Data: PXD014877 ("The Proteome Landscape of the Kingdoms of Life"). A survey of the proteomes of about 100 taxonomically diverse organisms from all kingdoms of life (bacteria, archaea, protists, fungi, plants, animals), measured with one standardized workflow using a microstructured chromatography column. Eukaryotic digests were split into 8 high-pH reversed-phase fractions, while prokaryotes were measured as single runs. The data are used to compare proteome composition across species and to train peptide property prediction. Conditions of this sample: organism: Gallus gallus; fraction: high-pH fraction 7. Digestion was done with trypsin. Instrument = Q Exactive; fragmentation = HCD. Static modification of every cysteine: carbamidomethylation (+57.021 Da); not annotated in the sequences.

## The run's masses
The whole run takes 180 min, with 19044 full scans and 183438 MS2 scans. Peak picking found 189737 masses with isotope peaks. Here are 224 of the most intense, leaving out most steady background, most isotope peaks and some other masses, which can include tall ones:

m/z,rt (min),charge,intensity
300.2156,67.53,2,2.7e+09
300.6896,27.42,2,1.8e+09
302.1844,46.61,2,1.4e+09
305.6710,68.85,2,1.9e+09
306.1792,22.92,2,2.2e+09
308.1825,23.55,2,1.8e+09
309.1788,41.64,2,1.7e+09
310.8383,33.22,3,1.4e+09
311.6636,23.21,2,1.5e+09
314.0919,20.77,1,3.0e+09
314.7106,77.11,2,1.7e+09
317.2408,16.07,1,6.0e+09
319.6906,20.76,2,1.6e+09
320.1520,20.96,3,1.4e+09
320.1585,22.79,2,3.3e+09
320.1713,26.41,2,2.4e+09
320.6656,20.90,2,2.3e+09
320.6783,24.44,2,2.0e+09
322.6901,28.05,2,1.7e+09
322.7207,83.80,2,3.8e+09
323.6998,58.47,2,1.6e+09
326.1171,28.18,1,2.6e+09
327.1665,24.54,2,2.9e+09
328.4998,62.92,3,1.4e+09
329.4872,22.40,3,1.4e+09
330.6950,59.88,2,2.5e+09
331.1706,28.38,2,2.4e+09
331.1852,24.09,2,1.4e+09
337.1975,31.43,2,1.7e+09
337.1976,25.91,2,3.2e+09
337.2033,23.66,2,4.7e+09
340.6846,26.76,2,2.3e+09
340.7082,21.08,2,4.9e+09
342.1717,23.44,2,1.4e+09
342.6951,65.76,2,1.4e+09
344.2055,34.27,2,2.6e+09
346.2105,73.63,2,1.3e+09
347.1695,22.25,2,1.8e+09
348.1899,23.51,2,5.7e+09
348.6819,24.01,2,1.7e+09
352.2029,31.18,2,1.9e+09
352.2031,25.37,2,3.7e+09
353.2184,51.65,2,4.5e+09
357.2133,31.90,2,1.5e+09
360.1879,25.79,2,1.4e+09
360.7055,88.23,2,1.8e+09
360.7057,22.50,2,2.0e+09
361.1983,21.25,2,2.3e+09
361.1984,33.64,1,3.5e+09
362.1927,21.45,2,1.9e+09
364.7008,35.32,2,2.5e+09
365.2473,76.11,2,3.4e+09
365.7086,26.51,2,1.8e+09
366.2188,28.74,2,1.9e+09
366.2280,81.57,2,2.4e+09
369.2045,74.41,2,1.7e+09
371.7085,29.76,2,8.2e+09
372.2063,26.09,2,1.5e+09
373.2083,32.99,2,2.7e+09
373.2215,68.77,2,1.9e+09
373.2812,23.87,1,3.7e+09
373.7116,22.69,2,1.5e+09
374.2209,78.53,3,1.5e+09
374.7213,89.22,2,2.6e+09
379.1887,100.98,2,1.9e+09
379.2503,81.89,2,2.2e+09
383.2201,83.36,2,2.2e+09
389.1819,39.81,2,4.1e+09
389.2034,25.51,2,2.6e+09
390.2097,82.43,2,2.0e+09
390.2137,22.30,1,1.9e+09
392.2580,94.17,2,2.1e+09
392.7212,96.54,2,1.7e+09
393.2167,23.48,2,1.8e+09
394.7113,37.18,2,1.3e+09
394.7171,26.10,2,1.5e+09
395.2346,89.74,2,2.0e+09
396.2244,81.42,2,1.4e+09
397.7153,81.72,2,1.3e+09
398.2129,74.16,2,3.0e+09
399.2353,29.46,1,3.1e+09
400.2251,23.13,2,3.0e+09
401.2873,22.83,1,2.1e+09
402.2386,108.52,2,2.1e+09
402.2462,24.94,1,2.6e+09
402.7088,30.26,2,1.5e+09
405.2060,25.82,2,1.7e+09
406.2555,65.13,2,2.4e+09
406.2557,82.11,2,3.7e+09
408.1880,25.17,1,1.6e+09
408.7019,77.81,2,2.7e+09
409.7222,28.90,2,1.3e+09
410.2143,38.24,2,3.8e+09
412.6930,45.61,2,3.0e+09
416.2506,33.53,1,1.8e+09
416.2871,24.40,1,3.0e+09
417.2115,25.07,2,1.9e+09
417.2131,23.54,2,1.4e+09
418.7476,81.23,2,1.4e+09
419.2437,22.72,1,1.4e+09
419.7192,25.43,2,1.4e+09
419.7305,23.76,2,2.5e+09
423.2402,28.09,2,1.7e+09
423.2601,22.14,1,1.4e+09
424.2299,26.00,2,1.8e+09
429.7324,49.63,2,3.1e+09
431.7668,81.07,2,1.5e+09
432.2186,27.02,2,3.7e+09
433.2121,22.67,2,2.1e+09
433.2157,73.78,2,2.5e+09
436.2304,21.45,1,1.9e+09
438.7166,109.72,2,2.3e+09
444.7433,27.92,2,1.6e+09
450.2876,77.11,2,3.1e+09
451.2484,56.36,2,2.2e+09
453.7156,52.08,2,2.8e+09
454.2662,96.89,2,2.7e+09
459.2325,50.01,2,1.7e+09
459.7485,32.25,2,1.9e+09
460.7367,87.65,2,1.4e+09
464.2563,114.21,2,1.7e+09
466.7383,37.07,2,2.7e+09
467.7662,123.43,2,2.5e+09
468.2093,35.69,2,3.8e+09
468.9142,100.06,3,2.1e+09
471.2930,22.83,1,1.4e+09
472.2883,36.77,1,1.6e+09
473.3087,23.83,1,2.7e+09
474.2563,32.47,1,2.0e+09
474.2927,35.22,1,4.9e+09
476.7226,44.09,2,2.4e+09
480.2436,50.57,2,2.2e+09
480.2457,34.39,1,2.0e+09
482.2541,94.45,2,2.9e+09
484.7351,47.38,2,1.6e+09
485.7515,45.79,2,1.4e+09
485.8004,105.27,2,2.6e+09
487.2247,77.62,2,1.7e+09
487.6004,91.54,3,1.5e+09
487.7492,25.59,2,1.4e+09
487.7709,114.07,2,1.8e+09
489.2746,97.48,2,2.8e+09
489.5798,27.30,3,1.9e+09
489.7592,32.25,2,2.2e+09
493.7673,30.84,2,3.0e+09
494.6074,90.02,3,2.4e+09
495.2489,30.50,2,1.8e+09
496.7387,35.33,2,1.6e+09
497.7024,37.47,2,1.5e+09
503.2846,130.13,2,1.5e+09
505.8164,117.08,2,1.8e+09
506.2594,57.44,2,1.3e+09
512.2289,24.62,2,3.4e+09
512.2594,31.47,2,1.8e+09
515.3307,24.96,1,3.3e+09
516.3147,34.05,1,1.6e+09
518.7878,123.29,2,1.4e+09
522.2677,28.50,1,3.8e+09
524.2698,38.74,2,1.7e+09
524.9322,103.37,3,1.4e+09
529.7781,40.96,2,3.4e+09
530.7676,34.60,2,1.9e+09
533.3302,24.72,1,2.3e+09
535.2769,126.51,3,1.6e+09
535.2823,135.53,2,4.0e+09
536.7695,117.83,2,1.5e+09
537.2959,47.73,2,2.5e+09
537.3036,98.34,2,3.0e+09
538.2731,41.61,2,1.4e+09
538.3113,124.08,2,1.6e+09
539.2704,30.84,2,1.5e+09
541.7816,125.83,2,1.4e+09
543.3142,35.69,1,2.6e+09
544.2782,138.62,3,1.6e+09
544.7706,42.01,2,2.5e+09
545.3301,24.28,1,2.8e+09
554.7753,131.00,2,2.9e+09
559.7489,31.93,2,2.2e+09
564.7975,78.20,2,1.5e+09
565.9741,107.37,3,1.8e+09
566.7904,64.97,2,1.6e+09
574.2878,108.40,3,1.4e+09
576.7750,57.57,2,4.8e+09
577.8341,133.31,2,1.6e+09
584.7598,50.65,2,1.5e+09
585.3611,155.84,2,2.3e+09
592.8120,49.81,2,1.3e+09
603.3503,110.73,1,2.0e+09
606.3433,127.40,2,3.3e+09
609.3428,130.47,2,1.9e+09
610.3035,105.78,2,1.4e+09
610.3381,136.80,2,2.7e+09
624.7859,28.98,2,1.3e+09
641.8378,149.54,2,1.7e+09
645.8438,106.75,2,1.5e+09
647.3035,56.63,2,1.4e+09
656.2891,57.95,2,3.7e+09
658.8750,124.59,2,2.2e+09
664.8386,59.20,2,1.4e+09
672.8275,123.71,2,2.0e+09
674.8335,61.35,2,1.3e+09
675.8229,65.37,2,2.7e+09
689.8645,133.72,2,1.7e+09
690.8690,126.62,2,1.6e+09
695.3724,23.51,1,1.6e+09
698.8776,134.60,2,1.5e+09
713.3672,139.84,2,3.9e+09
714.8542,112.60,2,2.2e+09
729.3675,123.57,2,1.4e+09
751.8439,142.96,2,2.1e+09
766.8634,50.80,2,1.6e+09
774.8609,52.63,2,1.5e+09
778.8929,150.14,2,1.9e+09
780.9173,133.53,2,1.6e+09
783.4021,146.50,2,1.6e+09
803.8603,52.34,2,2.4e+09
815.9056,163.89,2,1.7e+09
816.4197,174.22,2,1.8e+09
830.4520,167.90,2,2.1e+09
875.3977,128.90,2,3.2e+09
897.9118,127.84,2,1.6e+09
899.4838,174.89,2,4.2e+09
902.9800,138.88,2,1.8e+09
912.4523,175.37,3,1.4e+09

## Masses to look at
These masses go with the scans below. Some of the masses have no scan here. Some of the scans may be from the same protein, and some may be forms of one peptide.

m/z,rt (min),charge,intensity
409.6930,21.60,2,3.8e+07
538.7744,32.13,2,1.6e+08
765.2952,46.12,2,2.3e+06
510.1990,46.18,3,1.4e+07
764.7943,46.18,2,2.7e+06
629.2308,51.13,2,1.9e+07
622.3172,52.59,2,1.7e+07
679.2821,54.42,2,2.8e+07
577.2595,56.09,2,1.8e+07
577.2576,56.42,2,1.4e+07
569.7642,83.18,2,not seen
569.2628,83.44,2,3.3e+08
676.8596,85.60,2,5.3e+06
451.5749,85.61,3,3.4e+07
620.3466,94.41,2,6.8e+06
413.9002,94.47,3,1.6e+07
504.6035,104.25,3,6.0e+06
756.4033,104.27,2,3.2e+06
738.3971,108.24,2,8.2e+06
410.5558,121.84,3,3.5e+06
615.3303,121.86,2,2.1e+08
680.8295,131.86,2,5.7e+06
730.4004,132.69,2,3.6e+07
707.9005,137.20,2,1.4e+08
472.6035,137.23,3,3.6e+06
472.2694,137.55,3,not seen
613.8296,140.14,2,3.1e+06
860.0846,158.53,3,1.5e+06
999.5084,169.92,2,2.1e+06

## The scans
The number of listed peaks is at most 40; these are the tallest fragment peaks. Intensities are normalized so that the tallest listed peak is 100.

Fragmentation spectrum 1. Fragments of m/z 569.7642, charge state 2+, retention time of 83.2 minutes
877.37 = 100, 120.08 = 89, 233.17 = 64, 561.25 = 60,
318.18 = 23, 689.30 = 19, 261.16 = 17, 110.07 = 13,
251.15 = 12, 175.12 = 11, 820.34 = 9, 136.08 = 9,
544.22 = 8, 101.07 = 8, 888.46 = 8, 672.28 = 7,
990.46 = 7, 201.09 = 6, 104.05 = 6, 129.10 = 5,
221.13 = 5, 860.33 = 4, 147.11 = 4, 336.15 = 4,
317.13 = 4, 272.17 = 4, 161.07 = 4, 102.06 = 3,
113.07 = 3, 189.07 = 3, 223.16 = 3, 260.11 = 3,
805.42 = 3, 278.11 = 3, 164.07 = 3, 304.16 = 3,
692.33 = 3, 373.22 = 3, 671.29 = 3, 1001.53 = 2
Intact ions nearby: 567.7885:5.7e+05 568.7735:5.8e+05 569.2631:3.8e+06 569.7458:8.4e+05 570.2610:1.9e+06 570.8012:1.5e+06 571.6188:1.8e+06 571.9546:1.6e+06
Fragment annotation: 175.12 y1+ +R, 304.16 y2+ +E, 561.25 y4+ +PC, 689.30 y5+ +Q, 820.34 y6+ +M, 877.37 y7+ +G, 990.46 y8+ +L, 261.16 b2+ +FL, 318.18 b3+ +G, 544.22 y4-NH3+, 671.29 y5-H2O+, 672.28 y5-NH3+, 336.15 y5-H2O++, 860.33 y7-NH3+, 233.17 a2+, 161.07 internal GM-CO, 189.07 internal GM, 260.11 internal MQ, 317.13 internal GMQ, 101.07 imm(Q), 102.06 imm(E), 104.05 imm(M), 120.08 imm(F)
Proposed peptides:
  FLGMQPCER isolated at M+1: 99%

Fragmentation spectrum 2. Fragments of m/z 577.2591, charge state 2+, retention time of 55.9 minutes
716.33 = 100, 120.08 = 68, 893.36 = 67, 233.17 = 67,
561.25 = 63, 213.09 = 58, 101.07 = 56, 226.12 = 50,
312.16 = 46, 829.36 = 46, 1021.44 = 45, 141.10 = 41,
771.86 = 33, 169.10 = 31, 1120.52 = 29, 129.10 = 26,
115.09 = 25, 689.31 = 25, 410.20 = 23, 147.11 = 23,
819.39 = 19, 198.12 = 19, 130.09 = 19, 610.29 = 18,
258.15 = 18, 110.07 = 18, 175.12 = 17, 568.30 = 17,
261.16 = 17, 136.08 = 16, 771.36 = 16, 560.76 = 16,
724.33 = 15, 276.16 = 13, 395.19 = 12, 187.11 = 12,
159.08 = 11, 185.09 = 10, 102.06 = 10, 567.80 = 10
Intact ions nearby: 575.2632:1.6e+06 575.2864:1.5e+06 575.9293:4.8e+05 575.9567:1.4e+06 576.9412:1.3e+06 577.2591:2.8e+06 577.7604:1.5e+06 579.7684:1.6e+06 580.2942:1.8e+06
Fragment annotation: 175.12 y1+ +R, 561.25 y4+ +PCE, 689.31 y5+ +Q, 893.36 y7+ +GM(ox), 261.16 b2+ +FL, 829.36 y7-CH4SO+, 233.17 a2+, 101.07 imm(Q), 102.06 imm(E), 120.08 imm(F)
Proposed peptides:
  FLGM(ox)QPCER: 99%

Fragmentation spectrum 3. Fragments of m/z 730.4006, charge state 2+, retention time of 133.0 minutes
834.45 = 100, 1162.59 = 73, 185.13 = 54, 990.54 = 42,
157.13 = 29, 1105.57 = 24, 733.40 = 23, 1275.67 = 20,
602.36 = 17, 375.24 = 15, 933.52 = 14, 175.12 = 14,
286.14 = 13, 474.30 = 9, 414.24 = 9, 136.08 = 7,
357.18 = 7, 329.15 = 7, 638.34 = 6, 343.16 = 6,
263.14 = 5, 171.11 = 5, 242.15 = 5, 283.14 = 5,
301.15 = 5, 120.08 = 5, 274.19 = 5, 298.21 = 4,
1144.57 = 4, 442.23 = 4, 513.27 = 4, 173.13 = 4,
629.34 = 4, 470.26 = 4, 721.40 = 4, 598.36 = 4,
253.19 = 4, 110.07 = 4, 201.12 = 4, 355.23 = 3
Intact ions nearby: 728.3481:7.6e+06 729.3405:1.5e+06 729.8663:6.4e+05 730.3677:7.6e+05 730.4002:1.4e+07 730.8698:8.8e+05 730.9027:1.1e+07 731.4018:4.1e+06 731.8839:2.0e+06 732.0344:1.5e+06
Fragment annotation: 175.12 y1+ +R, 274.19 y2+ +V, 375.24 y3+ +T, 474.30 y4+ +V, 602.36 y5+ +Q, 733.40 y6+ +M, 834.45 y7+ +T, 933.52 y8+ +V, 990.54 y9+ +G, 1105.57 y10+ +D, 1162.59 y11+ +G, 1275.67 y12+ +L, 638.34 y12++, 185.13 b2+ +LA, 298.21 b3+ +L, 355.23 b4+ +G, 470.26 b5+ +D, 1144.57 y11-H2O+, 629.34 y12-H2O++, 157.13 a2+, 721.40 prec-H2O++, 171.11 internal LG, 173.13 internal VT-CO, 201.12 internal VT, 242.15 internal ALG, 286.14 internal LGD, 329.15 internal GDGV, 343.16 internal LGDG, 357.18 internal ALGD
Proposed peptides:
  LALGDGVTMQVTVR: 99%

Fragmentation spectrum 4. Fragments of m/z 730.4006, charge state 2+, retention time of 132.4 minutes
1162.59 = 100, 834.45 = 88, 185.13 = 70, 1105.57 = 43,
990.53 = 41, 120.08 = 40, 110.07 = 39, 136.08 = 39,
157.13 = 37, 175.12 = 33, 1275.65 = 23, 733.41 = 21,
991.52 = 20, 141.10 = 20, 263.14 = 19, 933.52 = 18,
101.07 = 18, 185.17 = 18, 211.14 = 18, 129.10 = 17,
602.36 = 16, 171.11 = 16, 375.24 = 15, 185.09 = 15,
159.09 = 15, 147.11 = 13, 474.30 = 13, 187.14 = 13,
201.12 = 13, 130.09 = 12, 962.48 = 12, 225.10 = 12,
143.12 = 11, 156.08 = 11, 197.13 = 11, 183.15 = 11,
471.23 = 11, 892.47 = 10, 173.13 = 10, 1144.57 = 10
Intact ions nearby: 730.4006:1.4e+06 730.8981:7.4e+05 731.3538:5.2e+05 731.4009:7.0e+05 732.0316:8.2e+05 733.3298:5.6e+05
The same precursor as scan 3. Shared peaks include scan 3's y4+, y5+, y6+, y7+, y8+, y9+, y10+ and y11+.
Fragment annotation: 175.12 y1+ +R, 375.24 y3+ +TV, 474.30 y4+ +V, 602.36 y5+ +Q, 733.41 y6+ +M, 834.45 y7+ +T, 933.52 y8+ +V, 990.53 y9+ +G, 1105.57 y10+ +D, 1162.59 y11+ +G, 185.13 b2+ +LA, 1144.57 y11-H2O+, 157.13 a2+, 143.12 internal LG-CO, 171.11 internal LG, 173.13 internal VT-CO, 201.12 internal VT, 101.07 imm(Q)
Proposed peptides:
  LALGDGVTMQVTVR: 99%

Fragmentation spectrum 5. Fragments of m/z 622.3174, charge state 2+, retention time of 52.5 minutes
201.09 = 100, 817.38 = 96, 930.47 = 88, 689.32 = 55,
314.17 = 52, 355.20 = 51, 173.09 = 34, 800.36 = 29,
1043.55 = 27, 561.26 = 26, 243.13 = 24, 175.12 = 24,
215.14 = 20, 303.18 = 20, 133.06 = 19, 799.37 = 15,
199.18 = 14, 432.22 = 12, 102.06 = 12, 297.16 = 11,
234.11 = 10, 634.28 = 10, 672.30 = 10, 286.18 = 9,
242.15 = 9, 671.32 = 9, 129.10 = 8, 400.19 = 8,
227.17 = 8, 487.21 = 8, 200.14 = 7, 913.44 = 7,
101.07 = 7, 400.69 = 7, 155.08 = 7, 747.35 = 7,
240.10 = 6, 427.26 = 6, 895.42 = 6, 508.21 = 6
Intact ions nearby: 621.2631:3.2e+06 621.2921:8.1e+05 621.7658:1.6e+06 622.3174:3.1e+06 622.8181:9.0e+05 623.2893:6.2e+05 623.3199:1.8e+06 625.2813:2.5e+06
Fragment annotation: 175.12 y1+ +R, 303.18 y2+ +Q, 432.22 y3+ +E, 561.26 y4+ +E, 689.32 y5+ +Q, 817.38 y6+ +Q, 930.47 y7+ +L, 1043.55 y8+ +I, 201.09 b2+ +AE, 314.17 b3+ +I, 427.26 b4+ +L, 672.30 y5-NH3+, 799.37 y6-H2O+, 800.36 y6-NH3+, 400.19 y6-H2O++, 400.69 y6-NH3++, 913.44 y7-NH3+, 173.09 a2+, 286.18 a3+, 199.18 internal IL-CO, 215.14 internal EI-CO, 227.17 internal IL, 242.15 internal LQ, 243.13 internal EI, 101.07 imm(Q), 102.06 imm(E)
Proposed peptides:
  AEILQQEEQR: 99%

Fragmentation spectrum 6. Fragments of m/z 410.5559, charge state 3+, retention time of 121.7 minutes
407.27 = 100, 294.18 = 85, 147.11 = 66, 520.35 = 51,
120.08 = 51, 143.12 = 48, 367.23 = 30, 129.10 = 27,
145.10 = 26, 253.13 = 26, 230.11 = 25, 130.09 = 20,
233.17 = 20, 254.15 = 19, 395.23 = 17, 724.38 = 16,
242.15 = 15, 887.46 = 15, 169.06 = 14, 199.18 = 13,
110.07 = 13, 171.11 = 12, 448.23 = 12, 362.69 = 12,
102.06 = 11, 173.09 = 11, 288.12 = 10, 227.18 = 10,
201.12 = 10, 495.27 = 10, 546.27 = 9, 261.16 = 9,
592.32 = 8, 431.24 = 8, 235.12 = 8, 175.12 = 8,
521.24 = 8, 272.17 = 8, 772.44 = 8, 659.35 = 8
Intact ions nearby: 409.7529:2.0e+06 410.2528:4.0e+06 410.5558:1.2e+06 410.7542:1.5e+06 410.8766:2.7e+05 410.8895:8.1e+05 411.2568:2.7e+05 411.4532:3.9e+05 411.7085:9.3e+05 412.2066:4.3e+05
Fragment annotation: 147.11 y1+ +K, 294.18 y2+ +F, 431.24 y3+ +H, 546.27 y4+ +D, 659.35 y5+ +L, 772.44 y6+ +L, 887.46 y7+ +D, 171.11 b2+ +AV, 129.10 y1-H2O+, 130.09 y1-NH3+, 254.15 b3-H2O+, 143.12 a2+, 145.10 internal TA-CO, 173.09 internal TA, 199.18 internal LL-CO, 201.12 internal VT, 227.18 internal LL, 288.12 internal TAD, 110.07 imm(H), 120.08 imm(F)
Proposed peptides:
  AVTADLLDHFK: 99%

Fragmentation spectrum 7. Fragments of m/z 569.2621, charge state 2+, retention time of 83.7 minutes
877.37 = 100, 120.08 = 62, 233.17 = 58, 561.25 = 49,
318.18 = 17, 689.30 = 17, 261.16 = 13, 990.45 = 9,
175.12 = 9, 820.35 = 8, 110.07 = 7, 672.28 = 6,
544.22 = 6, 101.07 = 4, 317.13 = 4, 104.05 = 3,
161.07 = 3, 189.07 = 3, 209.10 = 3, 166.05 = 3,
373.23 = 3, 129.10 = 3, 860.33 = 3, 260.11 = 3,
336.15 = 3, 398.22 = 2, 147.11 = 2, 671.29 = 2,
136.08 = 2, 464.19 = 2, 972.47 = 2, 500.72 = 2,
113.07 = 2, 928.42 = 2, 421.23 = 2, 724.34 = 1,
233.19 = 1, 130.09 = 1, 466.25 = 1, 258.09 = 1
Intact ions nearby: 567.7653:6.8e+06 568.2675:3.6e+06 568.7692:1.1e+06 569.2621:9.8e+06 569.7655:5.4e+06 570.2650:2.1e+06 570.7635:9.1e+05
Relative to scan 2, the neutral mass is about 15.99 Da lighter. Shared peaks include that scan's b2+, y1+, y4+ and y5+. Moved by the same mass: that scan's y7+ to 877.37.
Fragment annotation: 175.12 y1+ +R, 464.19 y3+ +CE, 561.25 y4+ +P, 689.30 y5+ +Q, 820.35 y6+ +M, 877.37 y7+ +G, 990.45 y8+ +L, 261.16 b2+ +FL, 318.18 b3+ +G, 544.22 y4-NH3+, 671.29 y5-H2O+, 672.28 y5-NH3+, 336.15 y5-H2O++, 860.33 y7-NH3+, 233.17 a2+, 161.07 internal GM-CO, 189.07 internal GM, 258.09 internal PC, 260.11 internal MQ, 317.13 internal GMQ, 101.07 imm(Q), 104.05 imm(M), 120.08 imm(F)
Proposed peptides:
  FLGMQPCER: 99%

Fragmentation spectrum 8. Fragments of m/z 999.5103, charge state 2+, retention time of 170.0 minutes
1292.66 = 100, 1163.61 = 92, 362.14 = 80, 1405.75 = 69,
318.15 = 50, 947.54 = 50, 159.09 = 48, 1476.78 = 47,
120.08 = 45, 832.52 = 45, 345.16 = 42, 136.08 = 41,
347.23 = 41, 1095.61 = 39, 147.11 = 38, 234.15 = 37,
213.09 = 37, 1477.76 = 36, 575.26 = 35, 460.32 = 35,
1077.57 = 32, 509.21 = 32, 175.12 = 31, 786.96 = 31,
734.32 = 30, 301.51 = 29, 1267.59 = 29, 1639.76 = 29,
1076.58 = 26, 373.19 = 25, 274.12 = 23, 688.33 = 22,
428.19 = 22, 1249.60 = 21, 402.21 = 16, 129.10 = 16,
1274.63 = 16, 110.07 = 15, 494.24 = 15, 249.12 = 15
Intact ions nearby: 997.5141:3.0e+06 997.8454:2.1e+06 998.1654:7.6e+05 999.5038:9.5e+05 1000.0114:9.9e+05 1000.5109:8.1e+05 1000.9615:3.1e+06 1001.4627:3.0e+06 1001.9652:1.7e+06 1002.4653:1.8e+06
Fragment annotation: none
Proposed peptides: none found

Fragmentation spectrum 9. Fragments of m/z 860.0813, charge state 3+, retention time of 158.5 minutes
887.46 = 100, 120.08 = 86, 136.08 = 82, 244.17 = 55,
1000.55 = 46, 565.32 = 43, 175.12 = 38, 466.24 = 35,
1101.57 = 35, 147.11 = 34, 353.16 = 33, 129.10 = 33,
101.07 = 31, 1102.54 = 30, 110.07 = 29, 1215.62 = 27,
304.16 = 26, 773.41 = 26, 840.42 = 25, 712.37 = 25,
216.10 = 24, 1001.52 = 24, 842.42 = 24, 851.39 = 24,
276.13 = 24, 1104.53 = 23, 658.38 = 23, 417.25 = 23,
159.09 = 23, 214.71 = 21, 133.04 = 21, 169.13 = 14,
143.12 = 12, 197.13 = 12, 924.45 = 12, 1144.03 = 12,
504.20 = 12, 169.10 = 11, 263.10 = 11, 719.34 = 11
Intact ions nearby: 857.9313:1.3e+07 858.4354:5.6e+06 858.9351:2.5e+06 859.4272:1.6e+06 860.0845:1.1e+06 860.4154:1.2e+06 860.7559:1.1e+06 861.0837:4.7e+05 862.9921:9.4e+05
Fragment annotation: 175.12 y1+ +R, 304.16 y2+ +E, 417.25 y3+ +L, 658.38 y5+ +QL, 773.41 y6+ +D, 887.46 y7+ +N, 1000.55 y8+ +L, 1101.57 y9+ +T, 1215.62 y10+ +N, 216.10 b2+ +TN, 353.16 b3+ +H, 466.24 b4+ +I, 565.32 b5+ +V, 712.37 b6+ +F, 1102.54 b9+ +QFD, 1104.53 y18-H2O++, 263.10 internal FD, 276.13 internal FQ, 101.07 imm(Q), 110.07 imm(H), 120.08 imm(F), 133.04 imm(C(cam))
Proposed peptides:
  TNHIVFQFDCTNTLNDQLLER: 99%

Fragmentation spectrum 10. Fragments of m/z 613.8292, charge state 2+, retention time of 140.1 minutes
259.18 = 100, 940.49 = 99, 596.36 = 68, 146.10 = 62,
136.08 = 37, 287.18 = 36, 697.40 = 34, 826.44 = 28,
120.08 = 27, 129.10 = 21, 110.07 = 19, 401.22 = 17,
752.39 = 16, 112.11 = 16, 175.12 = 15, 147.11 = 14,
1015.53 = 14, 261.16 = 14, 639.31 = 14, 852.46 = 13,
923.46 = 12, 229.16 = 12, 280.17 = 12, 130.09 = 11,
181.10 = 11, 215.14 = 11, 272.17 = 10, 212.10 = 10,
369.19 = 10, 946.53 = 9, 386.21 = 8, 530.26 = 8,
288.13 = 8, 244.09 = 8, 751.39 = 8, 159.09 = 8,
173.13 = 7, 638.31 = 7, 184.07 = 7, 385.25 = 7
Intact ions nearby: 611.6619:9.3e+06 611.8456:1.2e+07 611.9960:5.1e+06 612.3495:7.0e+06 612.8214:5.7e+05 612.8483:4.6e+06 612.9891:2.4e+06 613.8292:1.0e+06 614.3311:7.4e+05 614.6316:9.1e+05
Fragment annotation: 175.12 y1+ +R, 272.17 y2+ +P, 386.21 y3+ +N, 596.36 y5+ +PI, 697.40 y6+ +T, 826.44 y7+ +E, 940.49 y8+ +N, 287.18 b2+ +(+26)-IF, 401.22 b3+ +N, 530.26 b4+ +E, 923.46 y8-NH3+, 112.11 a1+, 259.18 a2+, 212.10 internal NP, 244.09 internal NE, 120.08 imm(F)
Proposed peptides:
  (+26)-IFNETPINPR: 75%

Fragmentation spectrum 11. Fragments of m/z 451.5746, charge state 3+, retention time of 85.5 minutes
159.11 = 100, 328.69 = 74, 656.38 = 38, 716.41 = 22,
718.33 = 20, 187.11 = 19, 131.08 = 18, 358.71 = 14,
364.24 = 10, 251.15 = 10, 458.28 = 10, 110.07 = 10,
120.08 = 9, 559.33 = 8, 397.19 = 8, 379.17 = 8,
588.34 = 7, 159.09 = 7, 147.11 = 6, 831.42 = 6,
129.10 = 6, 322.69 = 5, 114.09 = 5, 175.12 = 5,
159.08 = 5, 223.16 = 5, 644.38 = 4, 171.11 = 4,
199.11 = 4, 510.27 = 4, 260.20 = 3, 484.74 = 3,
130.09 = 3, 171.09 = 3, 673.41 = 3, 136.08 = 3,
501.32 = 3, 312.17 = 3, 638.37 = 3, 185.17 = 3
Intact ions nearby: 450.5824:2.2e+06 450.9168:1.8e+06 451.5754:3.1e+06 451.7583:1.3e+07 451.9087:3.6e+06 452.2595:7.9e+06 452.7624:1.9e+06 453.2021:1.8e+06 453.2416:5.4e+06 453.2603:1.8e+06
Fragment annotation: 175.12 y1+ +R, 718.33 y6+, 831.42 y7+ +L, 484.74 y8++ +H, 159.08 b2+ +SA, 131.08 a2+, 110.07 imm(H)
Proposed peptides:
  SAIIHLPNCTAR: 85%

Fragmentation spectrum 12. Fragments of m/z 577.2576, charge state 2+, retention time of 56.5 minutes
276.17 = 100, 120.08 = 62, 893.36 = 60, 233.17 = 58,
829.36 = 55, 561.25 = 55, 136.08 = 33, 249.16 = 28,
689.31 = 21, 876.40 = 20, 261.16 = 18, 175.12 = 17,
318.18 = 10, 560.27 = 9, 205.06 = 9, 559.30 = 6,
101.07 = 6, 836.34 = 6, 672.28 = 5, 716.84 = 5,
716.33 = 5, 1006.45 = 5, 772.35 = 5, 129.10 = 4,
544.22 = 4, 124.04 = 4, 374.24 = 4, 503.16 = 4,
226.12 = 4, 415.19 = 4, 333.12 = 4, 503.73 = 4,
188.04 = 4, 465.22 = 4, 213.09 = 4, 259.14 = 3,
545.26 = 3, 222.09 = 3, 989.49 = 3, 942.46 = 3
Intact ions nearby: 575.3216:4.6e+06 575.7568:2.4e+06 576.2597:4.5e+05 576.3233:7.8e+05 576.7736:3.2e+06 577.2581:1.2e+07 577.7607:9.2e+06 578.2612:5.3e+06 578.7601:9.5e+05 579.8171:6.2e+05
Same precursor as scan 2. The peaks in common include that scan's b2+, y1+, y4+, y5+ and y7+.
Fragment annotation: 175.12 y1+ +R, 561.25 y4+ +PCE, 689.31 y5+ +Q, 836.34 y6+ +M(ox), 893.36 y7+ +G, 1006.45 y8+ +L, 503.73 y8++, 261.16 b2+ +FL, 318.18 b3+ +G, 465.22 b4+ +M(ox), 544.22 y4-NH3+, 672.28 y5-NH3+, 772.35 y6-CH4SO+, 829.36 y7-CH4SO+, 233.17 a2+, 545.26 prec-CH4SO++, 205.06 internal GM(ox), 226.12 internal QP, 333.12 internal GM(ox)Q, 101.07 imm(Q), 120.08 imm(F)
Proposed peptides:
  FLGM(ox)QPCER: 99%

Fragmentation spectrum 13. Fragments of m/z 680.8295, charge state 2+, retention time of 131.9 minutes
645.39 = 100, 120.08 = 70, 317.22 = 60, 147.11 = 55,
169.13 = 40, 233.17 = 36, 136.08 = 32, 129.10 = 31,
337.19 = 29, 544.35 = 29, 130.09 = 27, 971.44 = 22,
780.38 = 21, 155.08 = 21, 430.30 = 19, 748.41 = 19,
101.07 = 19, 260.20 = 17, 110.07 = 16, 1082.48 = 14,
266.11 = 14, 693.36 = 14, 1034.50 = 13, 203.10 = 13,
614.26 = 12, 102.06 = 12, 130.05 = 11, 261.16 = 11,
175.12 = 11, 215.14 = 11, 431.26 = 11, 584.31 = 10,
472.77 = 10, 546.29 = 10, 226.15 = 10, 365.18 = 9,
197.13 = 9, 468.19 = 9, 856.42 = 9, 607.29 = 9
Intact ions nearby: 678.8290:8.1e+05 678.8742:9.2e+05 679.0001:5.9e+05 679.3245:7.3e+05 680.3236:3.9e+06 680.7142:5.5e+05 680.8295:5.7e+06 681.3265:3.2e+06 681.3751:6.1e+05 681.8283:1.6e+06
Fragment annotation: none
Proposed peptides: unidentified

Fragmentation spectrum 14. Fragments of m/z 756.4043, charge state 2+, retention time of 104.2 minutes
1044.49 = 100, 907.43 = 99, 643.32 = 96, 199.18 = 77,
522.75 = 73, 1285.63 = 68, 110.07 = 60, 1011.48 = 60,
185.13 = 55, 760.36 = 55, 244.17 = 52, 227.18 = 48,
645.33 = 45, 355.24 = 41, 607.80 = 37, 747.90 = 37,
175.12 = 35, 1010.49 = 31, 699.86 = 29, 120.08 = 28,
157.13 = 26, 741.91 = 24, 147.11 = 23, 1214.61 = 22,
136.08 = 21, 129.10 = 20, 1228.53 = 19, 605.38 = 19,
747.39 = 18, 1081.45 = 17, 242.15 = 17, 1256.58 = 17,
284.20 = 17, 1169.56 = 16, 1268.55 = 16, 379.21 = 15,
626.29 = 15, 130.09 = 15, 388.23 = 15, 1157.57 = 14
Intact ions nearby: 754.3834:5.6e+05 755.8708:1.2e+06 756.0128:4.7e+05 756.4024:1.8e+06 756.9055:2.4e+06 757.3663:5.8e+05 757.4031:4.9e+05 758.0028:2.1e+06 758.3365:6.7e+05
Fragment annotation: 175.12 y1+ +R, 388.23 y3+ +VN, 645.33 y5+ +QE, 760.36 y6+ +D, 907.43 y7+ +F, 1044.49 y8+ +H, 522.75 y8++, 1157.57 y9+ +L, 607.80 y10++ +G, 1285.63 y11+ +A, 643.32 y11++, 699.86 y12++ +I, 227.18 b2+ +II, 355.24 b4+ +AG, 605.38 b6+ +LH, 199.18 a2+, 157.13 internal IA-CO, 185.13 internal IA, 242.15 internal IAG, 379.21 internal AGLH, 110.07 imm(H), 120.08 imm(F)
Proposed peptides:
  IIAGLHFDQEVNR: 99%

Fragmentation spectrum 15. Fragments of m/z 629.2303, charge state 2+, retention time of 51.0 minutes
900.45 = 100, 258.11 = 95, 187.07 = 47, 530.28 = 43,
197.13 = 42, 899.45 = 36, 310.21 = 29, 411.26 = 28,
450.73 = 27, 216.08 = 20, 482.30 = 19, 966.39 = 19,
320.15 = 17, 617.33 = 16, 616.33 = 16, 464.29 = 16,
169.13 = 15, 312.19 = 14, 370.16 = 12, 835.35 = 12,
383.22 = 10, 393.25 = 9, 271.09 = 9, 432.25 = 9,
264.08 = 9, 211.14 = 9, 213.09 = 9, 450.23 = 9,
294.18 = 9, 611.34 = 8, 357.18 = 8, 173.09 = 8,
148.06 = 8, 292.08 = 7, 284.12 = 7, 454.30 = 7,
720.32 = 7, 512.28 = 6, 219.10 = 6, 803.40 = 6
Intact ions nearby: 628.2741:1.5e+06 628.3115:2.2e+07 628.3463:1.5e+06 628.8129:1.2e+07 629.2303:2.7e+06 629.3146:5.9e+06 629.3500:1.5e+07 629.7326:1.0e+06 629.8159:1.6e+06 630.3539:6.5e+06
Fragment annotation: 720.32 y6+, 835.35 y7+ +D, 966.39 y8+ +M, 292.08 b2+ +CM, 264.08 a2+
Proposed peptides:
  CMMDSDDEVR: 90%

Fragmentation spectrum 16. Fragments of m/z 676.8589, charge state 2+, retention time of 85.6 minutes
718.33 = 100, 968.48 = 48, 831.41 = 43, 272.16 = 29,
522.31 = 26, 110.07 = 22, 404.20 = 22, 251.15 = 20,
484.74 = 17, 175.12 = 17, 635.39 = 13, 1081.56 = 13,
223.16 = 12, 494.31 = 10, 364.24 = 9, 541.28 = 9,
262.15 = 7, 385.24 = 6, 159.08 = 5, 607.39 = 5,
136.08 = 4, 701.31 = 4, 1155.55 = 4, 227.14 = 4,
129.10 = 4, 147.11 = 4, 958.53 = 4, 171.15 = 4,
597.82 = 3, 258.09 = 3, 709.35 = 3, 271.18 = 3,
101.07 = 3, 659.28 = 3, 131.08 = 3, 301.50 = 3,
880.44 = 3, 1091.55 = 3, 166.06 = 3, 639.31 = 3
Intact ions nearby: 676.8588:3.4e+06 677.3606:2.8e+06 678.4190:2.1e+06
Same neutral mass as scan 11, at another charge and at about the same time. The peaks in common include scan 11's b2+, y1+, y6+, y7+ and y8++.
Fragment annotation: 175.12 y1+ +R, 718.33 y6+, 831.41 y7+ +L, 968.48 y8+ +H, 484.74 y8++, 1081.56 y9+ +I, 541.28 y9++, 597.82 y10++ +I, 159.08 b2+ +SA, 272.16 b3+ +I, 385.24 b4+ +I, 522.31 b5+ +H, 635.39 b6+ +L, 701.31 y6-NH3+, 131.08 a2+, 494.31 a5+, 607.39 a6+, 223.16 internal IH-CO, 251.15 internal IH, 110.07 imm(H)
Proposed peptides:
  SAIIHLPNCTAR: 99%

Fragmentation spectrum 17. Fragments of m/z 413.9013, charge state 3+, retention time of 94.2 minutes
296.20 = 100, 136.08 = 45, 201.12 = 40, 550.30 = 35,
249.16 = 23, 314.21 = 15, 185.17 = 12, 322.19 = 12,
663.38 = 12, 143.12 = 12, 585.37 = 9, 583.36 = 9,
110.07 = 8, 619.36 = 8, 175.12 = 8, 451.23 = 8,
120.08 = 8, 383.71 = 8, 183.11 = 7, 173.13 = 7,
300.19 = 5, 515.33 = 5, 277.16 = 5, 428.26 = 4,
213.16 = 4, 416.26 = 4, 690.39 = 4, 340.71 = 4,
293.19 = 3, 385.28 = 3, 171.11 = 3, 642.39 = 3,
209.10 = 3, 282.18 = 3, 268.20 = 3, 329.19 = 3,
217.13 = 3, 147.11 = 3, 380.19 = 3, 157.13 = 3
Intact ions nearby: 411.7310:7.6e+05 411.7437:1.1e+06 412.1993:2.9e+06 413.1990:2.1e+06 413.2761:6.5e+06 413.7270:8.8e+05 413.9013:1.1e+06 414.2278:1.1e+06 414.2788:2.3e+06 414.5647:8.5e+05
Fragment annotation: 175.12 y1+ +R, 619.36 y5+, 690.39 y6+ +A, 171.11 b2+ +GI, 550.30 b5+ +LEH, 143.12 a2+, 282.18 internal PAI, 380.19 internal LEH, 451.23 internal LEHA, 110.07 imm(H), 136.08 imm(Y)
Proposed peptides:
  GILEHAPAIYR: 40%
  VALYRSIDFR: 40%
The evidence is split between these peptides.

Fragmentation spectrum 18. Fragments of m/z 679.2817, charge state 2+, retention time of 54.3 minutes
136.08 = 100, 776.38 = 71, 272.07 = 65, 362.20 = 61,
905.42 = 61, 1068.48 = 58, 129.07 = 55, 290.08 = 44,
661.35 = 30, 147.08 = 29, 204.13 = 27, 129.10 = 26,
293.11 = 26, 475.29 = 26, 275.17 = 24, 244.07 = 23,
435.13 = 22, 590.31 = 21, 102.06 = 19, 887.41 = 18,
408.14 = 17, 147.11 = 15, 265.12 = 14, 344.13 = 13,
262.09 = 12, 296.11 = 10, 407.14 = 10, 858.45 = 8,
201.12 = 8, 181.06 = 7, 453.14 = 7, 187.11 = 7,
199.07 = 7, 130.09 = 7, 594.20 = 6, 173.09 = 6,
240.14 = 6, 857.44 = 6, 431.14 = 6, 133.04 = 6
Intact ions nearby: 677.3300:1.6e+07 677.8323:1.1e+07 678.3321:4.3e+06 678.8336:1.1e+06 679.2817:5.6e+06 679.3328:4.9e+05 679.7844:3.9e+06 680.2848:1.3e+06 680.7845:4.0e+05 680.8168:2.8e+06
Fragment annotation: 147.11 y1+ +K, 204.13 y2+ +G, 275.17 y3+ +A, 362.20 y4+ +S, 475.29 y5+ +I, 590.31 y6+ +D, 661.35 y7+ +A, 776.38 y8+ +D, 905.42 y9+ +E, 1068.48 y10+ +Y, 290.08 b2+ +EC, 453.14 b3+ +Y, 129.10 y1-H2O+, 130.09 y1-NH3+, 187.11 y2-NH3+, 887.41 y9-H2O+, 272.07 b2-H2O+, 435.13 b3-H2O+, 102.06 a1+, 262.09 a2+, 129.07 internal AG, 201.12 internal IS, 265.12 internal YE-CO, 293.11 internal YE, 408.14 internal YED, 431.14 internal EDAD, 133.04 imm(C(cam)), 136.08 imm(Y)
Proposed peptides:
  ECYEDADISAGK: 99%

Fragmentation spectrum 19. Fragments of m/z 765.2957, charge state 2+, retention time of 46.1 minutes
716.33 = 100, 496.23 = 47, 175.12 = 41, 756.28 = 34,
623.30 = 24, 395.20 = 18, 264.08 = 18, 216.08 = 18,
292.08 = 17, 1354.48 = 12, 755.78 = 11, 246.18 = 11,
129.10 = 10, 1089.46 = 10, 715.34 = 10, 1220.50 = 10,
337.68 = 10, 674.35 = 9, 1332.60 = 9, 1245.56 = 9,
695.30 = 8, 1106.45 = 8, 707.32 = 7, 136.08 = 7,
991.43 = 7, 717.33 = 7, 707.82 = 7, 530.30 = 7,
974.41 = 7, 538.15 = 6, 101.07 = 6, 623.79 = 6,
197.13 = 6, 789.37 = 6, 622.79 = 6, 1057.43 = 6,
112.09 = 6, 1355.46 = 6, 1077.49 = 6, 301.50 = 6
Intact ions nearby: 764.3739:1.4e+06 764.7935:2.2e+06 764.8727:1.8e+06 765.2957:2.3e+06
Fragment annotation: 175.12 y1+ +R, 674.35 y5+, 789.37 y6+ +D, 395.20 y6++, 496.23 y8++ +SD, 292.08 b2+ +CM, 538.15 b4+ +MD, 1354.48 b11+, 974.41 y8-NH3+, 1089.46 y9-NH3+, 1220.50 y10-NH3+, 264.08 a2+, 755.78 prec-H2O++, 756.28 prec-NH3++, 112.09 imm(R-NH3)
Proposed peptides:
  CMMDSDDEVRDR isolated at M+1: 90%

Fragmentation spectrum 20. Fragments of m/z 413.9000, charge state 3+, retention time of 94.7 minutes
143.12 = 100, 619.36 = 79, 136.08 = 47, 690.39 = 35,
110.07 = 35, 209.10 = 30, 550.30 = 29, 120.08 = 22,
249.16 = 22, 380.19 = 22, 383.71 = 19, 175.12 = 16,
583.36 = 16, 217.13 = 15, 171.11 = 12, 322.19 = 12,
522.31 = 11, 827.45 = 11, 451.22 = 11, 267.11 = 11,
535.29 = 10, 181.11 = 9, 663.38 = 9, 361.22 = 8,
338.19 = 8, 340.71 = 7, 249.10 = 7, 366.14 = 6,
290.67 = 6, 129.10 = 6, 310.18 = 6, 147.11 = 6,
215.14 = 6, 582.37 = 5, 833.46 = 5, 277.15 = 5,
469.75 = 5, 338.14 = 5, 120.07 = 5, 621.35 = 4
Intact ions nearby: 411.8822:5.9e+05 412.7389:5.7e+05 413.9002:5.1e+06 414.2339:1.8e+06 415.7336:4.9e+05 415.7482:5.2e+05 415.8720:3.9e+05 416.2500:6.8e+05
Fragment annotation: 175.12 y1+ +R, 338.19 y2+ +Y, 522.31 y4+ +AI, 619.36 y5+ +P, 310.18 y5++, 690.39 y6+ +A, 827.45 y7+ +H, 535.29 y9++ +LE, 171.11 b2+ +GI, 550.30 b5+ +LEH, 469.75 y8-H2O++, 143.12 a2+, 181.11 internal HA-CO, 209.10 internal HA, 249.10 internal EH-H2O, 249.16 internal IY-CO, 267.11 internal EH, 277.15 internal IY, 338.14 internal EHA, 380.19 internal LEH, 110.07 imm(H), 136.08 imm(Y)
Proposed peptides:
  GILEHAPAIYR: 99%

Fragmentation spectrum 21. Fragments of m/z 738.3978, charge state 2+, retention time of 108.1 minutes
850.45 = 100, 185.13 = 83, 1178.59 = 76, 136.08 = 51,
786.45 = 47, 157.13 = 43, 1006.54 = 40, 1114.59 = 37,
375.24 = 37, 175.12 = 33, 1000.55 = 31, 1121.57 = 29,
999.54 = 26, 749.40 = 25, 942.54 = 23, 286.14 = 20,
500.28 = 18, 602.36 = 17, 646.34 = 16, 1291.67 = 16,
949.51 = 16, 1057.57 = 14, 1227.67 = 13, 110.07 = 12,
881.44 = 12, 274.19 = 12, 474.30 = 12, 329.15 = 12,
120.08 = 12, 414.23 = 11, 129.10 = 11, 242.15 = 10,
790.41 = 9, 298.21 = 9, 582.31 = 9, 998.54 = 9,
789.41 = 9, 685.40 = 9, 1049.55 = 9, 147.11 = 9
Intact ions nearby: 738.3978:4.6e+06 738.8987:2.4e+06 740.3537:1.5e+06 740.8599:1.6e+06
Relative to scan 3, the neutral mass is about 15.99 Da heavier. Shared peaks include that scan's b2+, b3+, y1+, y2+, y3+, y4+ and y5+. Moved by the same mass: that scan's y6+ to 749.40, y7+ to 850.45, y8+ to 949.51, y9+ to 1006.54, y10+ to 1121.57.
Fragment annotation: 175.12 y1+ +R, 274.19 y2+ +V, 375.24 y3+ +T, 474.30 y4+ +V, 602.36 y5+ +Q, 749.40 y6+ +M(ox), 850.45 y7+ +T, 949.51 y8+ +V, 1006.54 y9+ +G, 1121.57 y10+ +D, 1178.59 y11+ +G, 1291.67 y12+ +L, 646.34 y12++, 185.13 b2+ +LA, 298.21 b3+ +L, 685.40 y6-CH4SO+, 786.45 y7-CH4SO+, 942.54 y9-CH4SO+, 1114.59 y11-CH4SO+, 1227.67 y12-CH4SO+, 157.13 a2+, 242.15 internal ALG, 286.14 internal LGD, 329.15 internal GDGV
Proposed peptides:
  LALGDGVTM(ox)QVTVR: 99%

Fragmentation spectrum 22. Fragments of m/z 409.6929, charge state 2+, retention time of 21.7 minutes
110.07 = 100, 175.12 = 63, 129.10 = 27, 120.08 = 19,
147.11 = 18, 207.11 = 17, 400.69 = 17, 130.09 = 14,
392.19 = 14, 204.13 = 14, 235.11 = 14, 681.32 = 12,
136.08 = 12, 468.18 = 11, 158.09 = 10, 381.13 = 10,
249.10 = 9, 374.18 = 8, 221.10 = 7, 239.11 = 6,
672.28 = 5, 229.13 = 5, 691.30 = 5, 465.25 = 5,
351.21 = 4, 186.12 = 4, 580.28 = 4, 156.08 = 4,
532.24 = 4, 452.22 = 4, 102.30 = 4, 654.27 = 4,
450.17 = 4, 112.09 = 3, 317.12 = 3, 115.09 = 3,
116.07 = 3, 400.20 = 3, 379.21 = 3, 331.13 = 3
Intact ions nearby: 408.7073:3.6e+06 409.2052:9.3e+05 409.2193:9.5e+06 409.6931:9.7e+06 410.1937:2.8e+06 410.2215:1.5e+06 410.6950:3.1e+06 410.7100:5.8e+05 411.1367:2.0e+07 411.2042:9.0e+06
Fragment annotation: 147.11 y1+ +K, 204.13 y2+ +G, 351.21 y3+ +F, 465.25 y4+ +N, 580.28 y5+ +D, 681.32 y6+ +T, 239.11 b2+ +HT, 468.18 b4+ +DN, 672.28 b6+ +FG, 129.10 y1-H2O+, 130.09 y1-NH3+, 186.12 y2-H2O+, 221.10 b2-H2O+, 450.17 b4-H2O+, 654.27 b6-H2O+, 400.69 prec-H2O++, 331.13 internal TDN, 110.07 imm(H), 120.08 imm(F)
Proposed peptides:
  HTDNFGK: 99%

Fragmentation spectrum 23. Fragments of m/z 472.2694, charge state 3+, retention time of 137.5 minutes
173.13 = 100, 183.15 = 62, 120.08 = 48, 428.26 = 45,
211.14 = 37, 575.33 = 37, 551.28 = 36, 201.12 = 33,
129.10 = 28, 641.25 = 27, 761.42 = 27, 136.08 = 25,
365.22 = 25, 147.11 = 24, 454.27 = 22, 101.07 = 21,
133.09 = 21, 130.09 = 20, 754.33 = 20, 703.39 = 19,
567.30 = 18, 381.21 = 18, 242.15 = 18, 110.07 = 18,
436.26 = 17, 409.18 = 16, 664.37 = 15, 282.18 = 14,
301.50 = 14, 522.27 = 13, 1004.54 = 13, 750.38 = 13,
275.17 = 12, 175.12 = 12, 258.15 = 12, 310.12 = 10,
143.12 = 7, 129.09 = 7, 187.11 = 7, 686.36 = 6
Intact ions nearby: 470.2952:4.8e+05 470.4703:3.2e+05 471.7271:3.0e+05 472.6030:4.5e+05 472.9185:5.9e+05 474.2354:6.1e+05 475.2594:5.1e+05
Fragment annotation: 147.11 y1+ +K, 275.17 y2+ +Q, 551.28 y4+ +FE, 664.37 y5+ +I, 761.42 y6+ +P, 381.21 y6++, 1004.54 y9+ +ATA, 201.12 b2+ +TV, 129.10 y1-H2O+, 130.09 y1-NH3+, 258.15 y2-NH3+, 173.13 a2+, 282.18 internal PLA, 454.27 internal PLATA, 101.07 imm(Q), 120.08 imm(F)
Proposed peptides:
  TVPLATAPIFEQK: 99%

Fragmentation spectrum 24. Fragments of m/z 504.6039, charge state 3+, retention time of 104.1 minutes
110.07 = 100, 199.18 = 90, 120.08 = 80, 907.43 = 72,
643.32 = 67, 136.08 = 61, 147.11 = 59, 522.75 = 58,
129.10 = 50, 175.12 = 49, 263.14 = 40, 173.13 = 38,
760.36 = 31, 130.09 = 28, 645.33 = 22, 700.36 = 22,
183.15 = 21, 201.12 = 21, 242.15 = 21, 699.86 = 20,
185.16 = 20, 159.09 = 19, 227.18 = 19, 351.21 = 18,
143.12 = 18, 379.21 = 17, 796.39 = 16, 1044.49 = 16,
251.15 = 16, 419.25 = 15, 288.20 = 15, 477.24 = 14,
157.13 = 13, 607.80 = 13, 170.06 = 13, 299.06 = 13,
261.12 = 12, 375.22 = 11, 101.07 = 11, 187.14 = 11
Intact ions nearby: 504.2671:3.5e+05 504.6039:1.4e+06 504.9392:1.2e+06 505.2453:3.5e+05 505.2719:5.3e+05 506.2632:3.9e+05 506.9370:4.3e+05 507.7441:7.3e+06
The same neutral mass as scan 14, in a different charge state and at about the same time. Shared peaks include that scan's y5+, y6+, y7+, y8+, y8++, y10++, y11++ and y12++.
Fragment annotation: 175.12 y1+ +R, 645.33 y5+, 760.36 y6+ +D, 907.43 y7+ +F, 1044.49 y8+ +H, 522.75 y8++, 607.80 y10++ +GL, 643.32 y11++ +A, 699.86 y12++ +I, 227.18 b2+ +II, 199.18 a2+, 242.15 internal IAG, 251.15 internal LH, 379.21 internal AGLH, 101.07 imm(Q), 110.07 imm(H), 120.08 imm(F), 700.36 y12++ iso1
Proposed peptides:
  IIAGLHFDQEVNR: 99%

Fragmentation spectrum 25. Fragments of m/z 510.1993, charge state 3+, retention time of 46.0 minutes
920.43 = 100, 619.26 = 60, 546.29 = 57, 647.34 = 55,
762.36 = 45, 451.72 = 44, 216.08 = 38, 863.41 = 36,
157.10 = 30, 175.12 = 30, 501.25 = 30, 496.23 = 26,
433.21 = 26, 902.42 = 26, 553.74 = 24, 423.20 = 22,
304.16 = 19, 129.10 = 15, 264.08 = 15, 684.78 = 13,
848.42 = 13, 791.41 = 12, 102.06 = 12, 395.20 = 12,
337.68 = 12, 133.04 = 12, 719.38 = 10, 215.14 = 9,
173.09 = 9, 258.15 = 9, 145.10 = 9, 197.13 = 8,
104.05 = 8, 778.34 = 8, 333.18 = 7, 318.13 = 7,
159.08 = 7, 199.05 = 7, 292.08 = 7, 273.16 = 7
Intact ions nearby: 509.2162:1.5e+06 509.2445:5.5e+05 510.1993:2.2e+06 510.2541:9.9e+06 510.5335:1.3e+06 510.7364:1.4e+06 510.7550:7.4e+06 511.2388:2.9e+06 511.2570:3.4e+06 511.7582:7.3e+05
Fragment annotation: 175.12 y1+ +R, 273.16 y4++ +VRD, 337.68 y5++ +E, 395.20 y6++ +D, 496.23 y8++ +SD, 553.74 y9++ +D, 619.26 y10++ +M, 684.78 y11++ +M, 292.08 b2+ +CM, 133.04 a1+, 264.08 a2+, 102.06 imm(E), 104.05 imm(M)
Proposed peptides:
  CMMDSDDEVRDR: 99%

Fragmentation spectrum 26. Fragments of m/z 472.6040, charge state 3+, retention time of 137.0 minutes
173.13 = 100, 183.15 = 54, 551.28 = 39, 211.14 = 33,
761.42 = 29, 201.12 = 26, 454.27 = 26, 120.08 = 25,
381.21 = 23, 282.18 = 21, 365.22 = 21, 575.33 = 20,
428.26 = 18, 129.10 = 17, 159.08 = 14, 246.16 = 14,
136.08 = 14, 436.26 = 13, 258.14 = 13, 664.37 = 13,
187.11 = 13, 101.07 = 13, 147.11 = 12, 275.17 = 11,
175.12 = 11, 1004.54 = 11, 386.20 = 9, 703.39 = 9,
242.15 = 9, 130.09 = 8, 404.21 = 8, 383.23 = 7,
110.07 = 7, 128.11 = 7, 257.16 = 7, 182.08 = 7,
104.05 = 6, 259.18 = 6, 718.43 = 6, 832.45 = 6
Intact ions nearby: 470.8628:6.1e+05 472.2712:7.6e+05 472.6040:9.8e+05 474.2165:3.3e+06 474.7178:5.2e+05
Fragment annotation: 147.11 y1+ +K, 275.17 y2+ +Q, 404.21 y3+ +E, 551.28 y4+ +F, 664.37 y5+ +I, 761.42 y6+ +P, 381.21 y6++, 832.45 y7+ +A, 1004.54 y9+ +AT, 201.12 b2+ +TV, 129.10 y1-H2O+, 130.09 y1-NH3+, 257.16 y2-H2O+, 258.14 y2-NH3+, 386.20 y3-H2O+, 173.13 a2+, 183.15 internal PL-CO, 211.14 internal PL, 282.18 internal PLA, 383.23 internal PLAT, 454.27 internal PLATA, 101.07 imm(Q), 120.08 imm(F)
Proposed peptides:
  TVPLATAPIFEQK isolated at M+1: 99%

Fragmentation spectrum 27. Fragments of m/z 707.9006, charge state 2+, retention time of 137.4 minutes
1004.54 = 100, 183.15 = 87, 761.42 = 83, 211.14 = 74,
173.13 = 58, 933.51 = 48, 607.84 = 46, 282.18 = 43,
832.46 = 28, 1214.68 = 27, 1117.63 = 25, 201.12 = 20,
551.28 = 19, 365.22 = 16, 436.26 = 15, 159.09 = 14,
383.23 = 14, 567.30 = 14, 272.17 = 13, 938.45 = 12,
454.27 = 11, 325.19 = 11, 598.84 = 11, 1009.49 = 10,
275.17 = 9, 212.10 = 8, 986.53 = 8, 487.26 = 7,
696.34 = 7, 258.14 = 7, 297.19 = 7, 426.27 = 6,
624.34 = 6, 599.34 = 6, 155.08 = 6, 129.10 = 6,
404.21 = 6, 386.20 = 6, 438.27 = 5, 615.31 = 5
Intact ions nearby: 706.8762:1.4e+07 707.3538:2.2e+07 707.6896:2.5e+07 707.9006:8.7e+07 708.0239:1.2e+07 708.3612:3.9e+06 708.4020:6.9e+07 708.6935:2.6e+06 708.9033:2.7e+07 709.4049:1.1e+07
Same neutral mass as scan 23, in a different charge state and at about the same time. Recurring here: scan 23's b2+, y2+, y4+, y6+ and y9+.
Fragment annotation: 275.17 y2+ +QK, 404.21 y3+ +E, 551.28 y4+ +F, 761.42 y6+ +PI, 832.46 y7+ +A, 933.51 y8+ +T, 1004.54 y9+ +A, 1117.63 y10+ +L, 1214.68 y11+ +P, 607.84 y11++, 201.12 b2+ +TV, 129.10 y1-H2O+, 258.14 y2-NH3+, 386.20 y3-H2O+, 986.53 y9-H2O+, 173.13 a2+, 183.15 internal PL-CO, 211.14 internal PL, 282.18 internal PLA, 383.23 internal PLAT, 454.27 internal PLATA, 487.26 internal PIFE, 615.31 internal PIFEQ
Proposed peptides:
  TVPLATAPIFEQK: 99%

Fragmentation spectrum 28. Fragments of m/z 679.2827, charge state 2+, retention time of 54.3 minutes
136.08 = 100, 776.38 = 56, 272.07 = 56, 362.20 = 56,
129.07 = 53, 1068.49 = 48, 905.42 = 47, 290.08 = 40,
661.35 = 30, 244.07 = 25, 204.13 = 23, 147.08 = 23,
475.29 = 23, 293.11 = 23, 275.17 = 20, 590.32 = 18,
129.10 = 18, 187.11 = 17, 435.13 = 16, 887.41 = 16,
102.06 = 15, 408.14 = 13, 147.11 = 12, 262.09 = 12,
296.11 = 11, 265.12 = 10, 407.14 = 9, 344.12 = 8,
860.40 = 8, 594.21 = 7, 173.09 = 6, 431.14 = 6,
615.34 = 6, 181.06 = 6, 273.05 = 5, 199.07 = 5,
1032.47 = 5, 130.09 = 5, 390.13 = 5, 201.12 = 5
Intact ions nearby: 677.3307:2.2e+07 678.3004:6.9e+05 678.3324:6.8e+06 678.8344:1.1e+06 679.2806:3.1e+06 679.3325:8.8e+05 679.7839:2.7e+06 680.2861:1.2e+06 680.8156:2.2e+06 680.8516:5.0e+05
The same precursor as scan 18 and at about the same time. The peaks in common include scan 18's y3+, y4+, y5+, y6+, y7+, y8+, y9+ and y10+.
Fragment annotation: 147.11 y1+ +K, 204.13 y2+ +G, 275.17 y3+ +A, 362.20 y4+ +S, 475.29 y5+ +I, 590.32 y6+ +D, 661.35 y7+ +A, 776.38 y8+ +D, 905.42 y9+ +E, 1068.49 y10+ +Y, 290.08 b2+ +EC, 129.10 y1-H2O+, 130.09 y1-NH3+, 187.11 y2-NH3+, 887.41 y9-H2O+, 272.07 b2-H2O+, 435.13 b3-H2O+, 102.06 a1+, 262.09 a2+, 129.07 internal AG, 201.12 internal IS, 265.12 internal YE-CO, 293.11 internal YE, 390.13 internal YED-H2O, 408.14 internal YED, 431.14 internal EDAD, 136.08 imm(Y)
Proposed peptides:
  ECYEDADISAGK: 99%

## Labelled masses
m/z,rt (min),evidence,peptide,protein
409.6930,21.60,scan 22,HTDNFGK,PCYT2
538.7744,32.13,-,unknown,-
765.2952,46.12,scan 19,CMMDSDDEVRDR isolated at M+1,COPG2
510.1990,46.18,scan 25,CMMDSDDEVRDR,COPG2
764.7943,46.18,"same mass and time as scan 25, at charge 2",CMMDSDDEVRDR,COPG2
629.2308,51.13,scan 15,CMMDSDDEVR,COPG2
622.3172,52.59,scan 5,AEILQQEEQR,PCYT2
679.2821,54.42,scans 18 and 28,ECYEDADISAGK,CYLD
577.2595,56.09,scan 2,FLGM(ox)QPCER,COPG2
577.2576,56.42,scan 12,FLGM(ox)QPCER,COPG2
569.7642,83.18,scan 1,FLGMQPCER isolated at M+1,COPG2
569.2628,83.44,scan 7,FLGMQPCER,COPG2
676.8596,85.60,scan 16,SAIIHLPNCTAR,COPG2
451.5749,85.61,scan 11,SAIIHLPNCTAR,COPG2
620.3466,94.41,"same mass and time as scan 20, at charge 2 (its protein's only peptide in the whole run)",GILEHAPAIYR,NAT8B (rests on one peptide)
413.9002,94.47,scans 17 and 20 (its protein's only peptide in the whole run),GILEHAPAIYR,NAT8B (rests on one peptide)
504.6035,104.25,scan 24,IIAGLHFDQEVNR,PCYT2
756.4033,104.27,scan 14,IIAGLHFDQEVNR,PCYT2
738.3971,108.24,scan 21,LALGDGVTM(ox)QVTVR,COPG2
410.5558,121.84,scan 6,AVTADLLDHFK,PCYT2
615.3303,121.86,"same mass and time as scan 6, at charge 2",AVTADLLDHFK,PCYT2
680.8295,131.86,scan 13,unknown,-
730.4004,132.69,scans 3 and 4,LALGDGVTMQVTVR,COPG2
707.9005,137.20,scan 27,TVPLATAPIFEQK,COPG2
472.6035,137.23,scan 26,TVPLATAPIFEQK isolated at M+1,COPG2
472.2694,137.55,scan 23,TVPLATAPIFEQK,COPG2
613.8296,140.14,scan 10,(+26)-IFNETPINPR (uncertain),"COPG2, if the peptide is right"
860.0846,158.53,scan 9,TNHIVFQFDCTNTLNDQLLER,COPG2
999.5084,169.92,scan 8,unknown,-

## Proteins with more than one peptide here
- Scans 1, 2, 3, 4, 7, 9, 11, 12, 15, 16, 19, 21, 23, 25, 26 and 27: 7 peptides of Coatomer subunit gamma (COPG2, A0A8V0XLV1). These scans cover residues 252-263, 496-507, 558-570, 636-656, 787-795 and 826-839 of its 854 residues. Scan 10 may belong here too.
- Scans 5, 6, 14, 22 and 24: 4 peptides of NAD-dependent protein deacetylase sirtuin-7 (PCYT2, A0A8V1AJ86). These scans cover residues 18-27, 523-529, 595-607 and 641-651 of its 732 residues.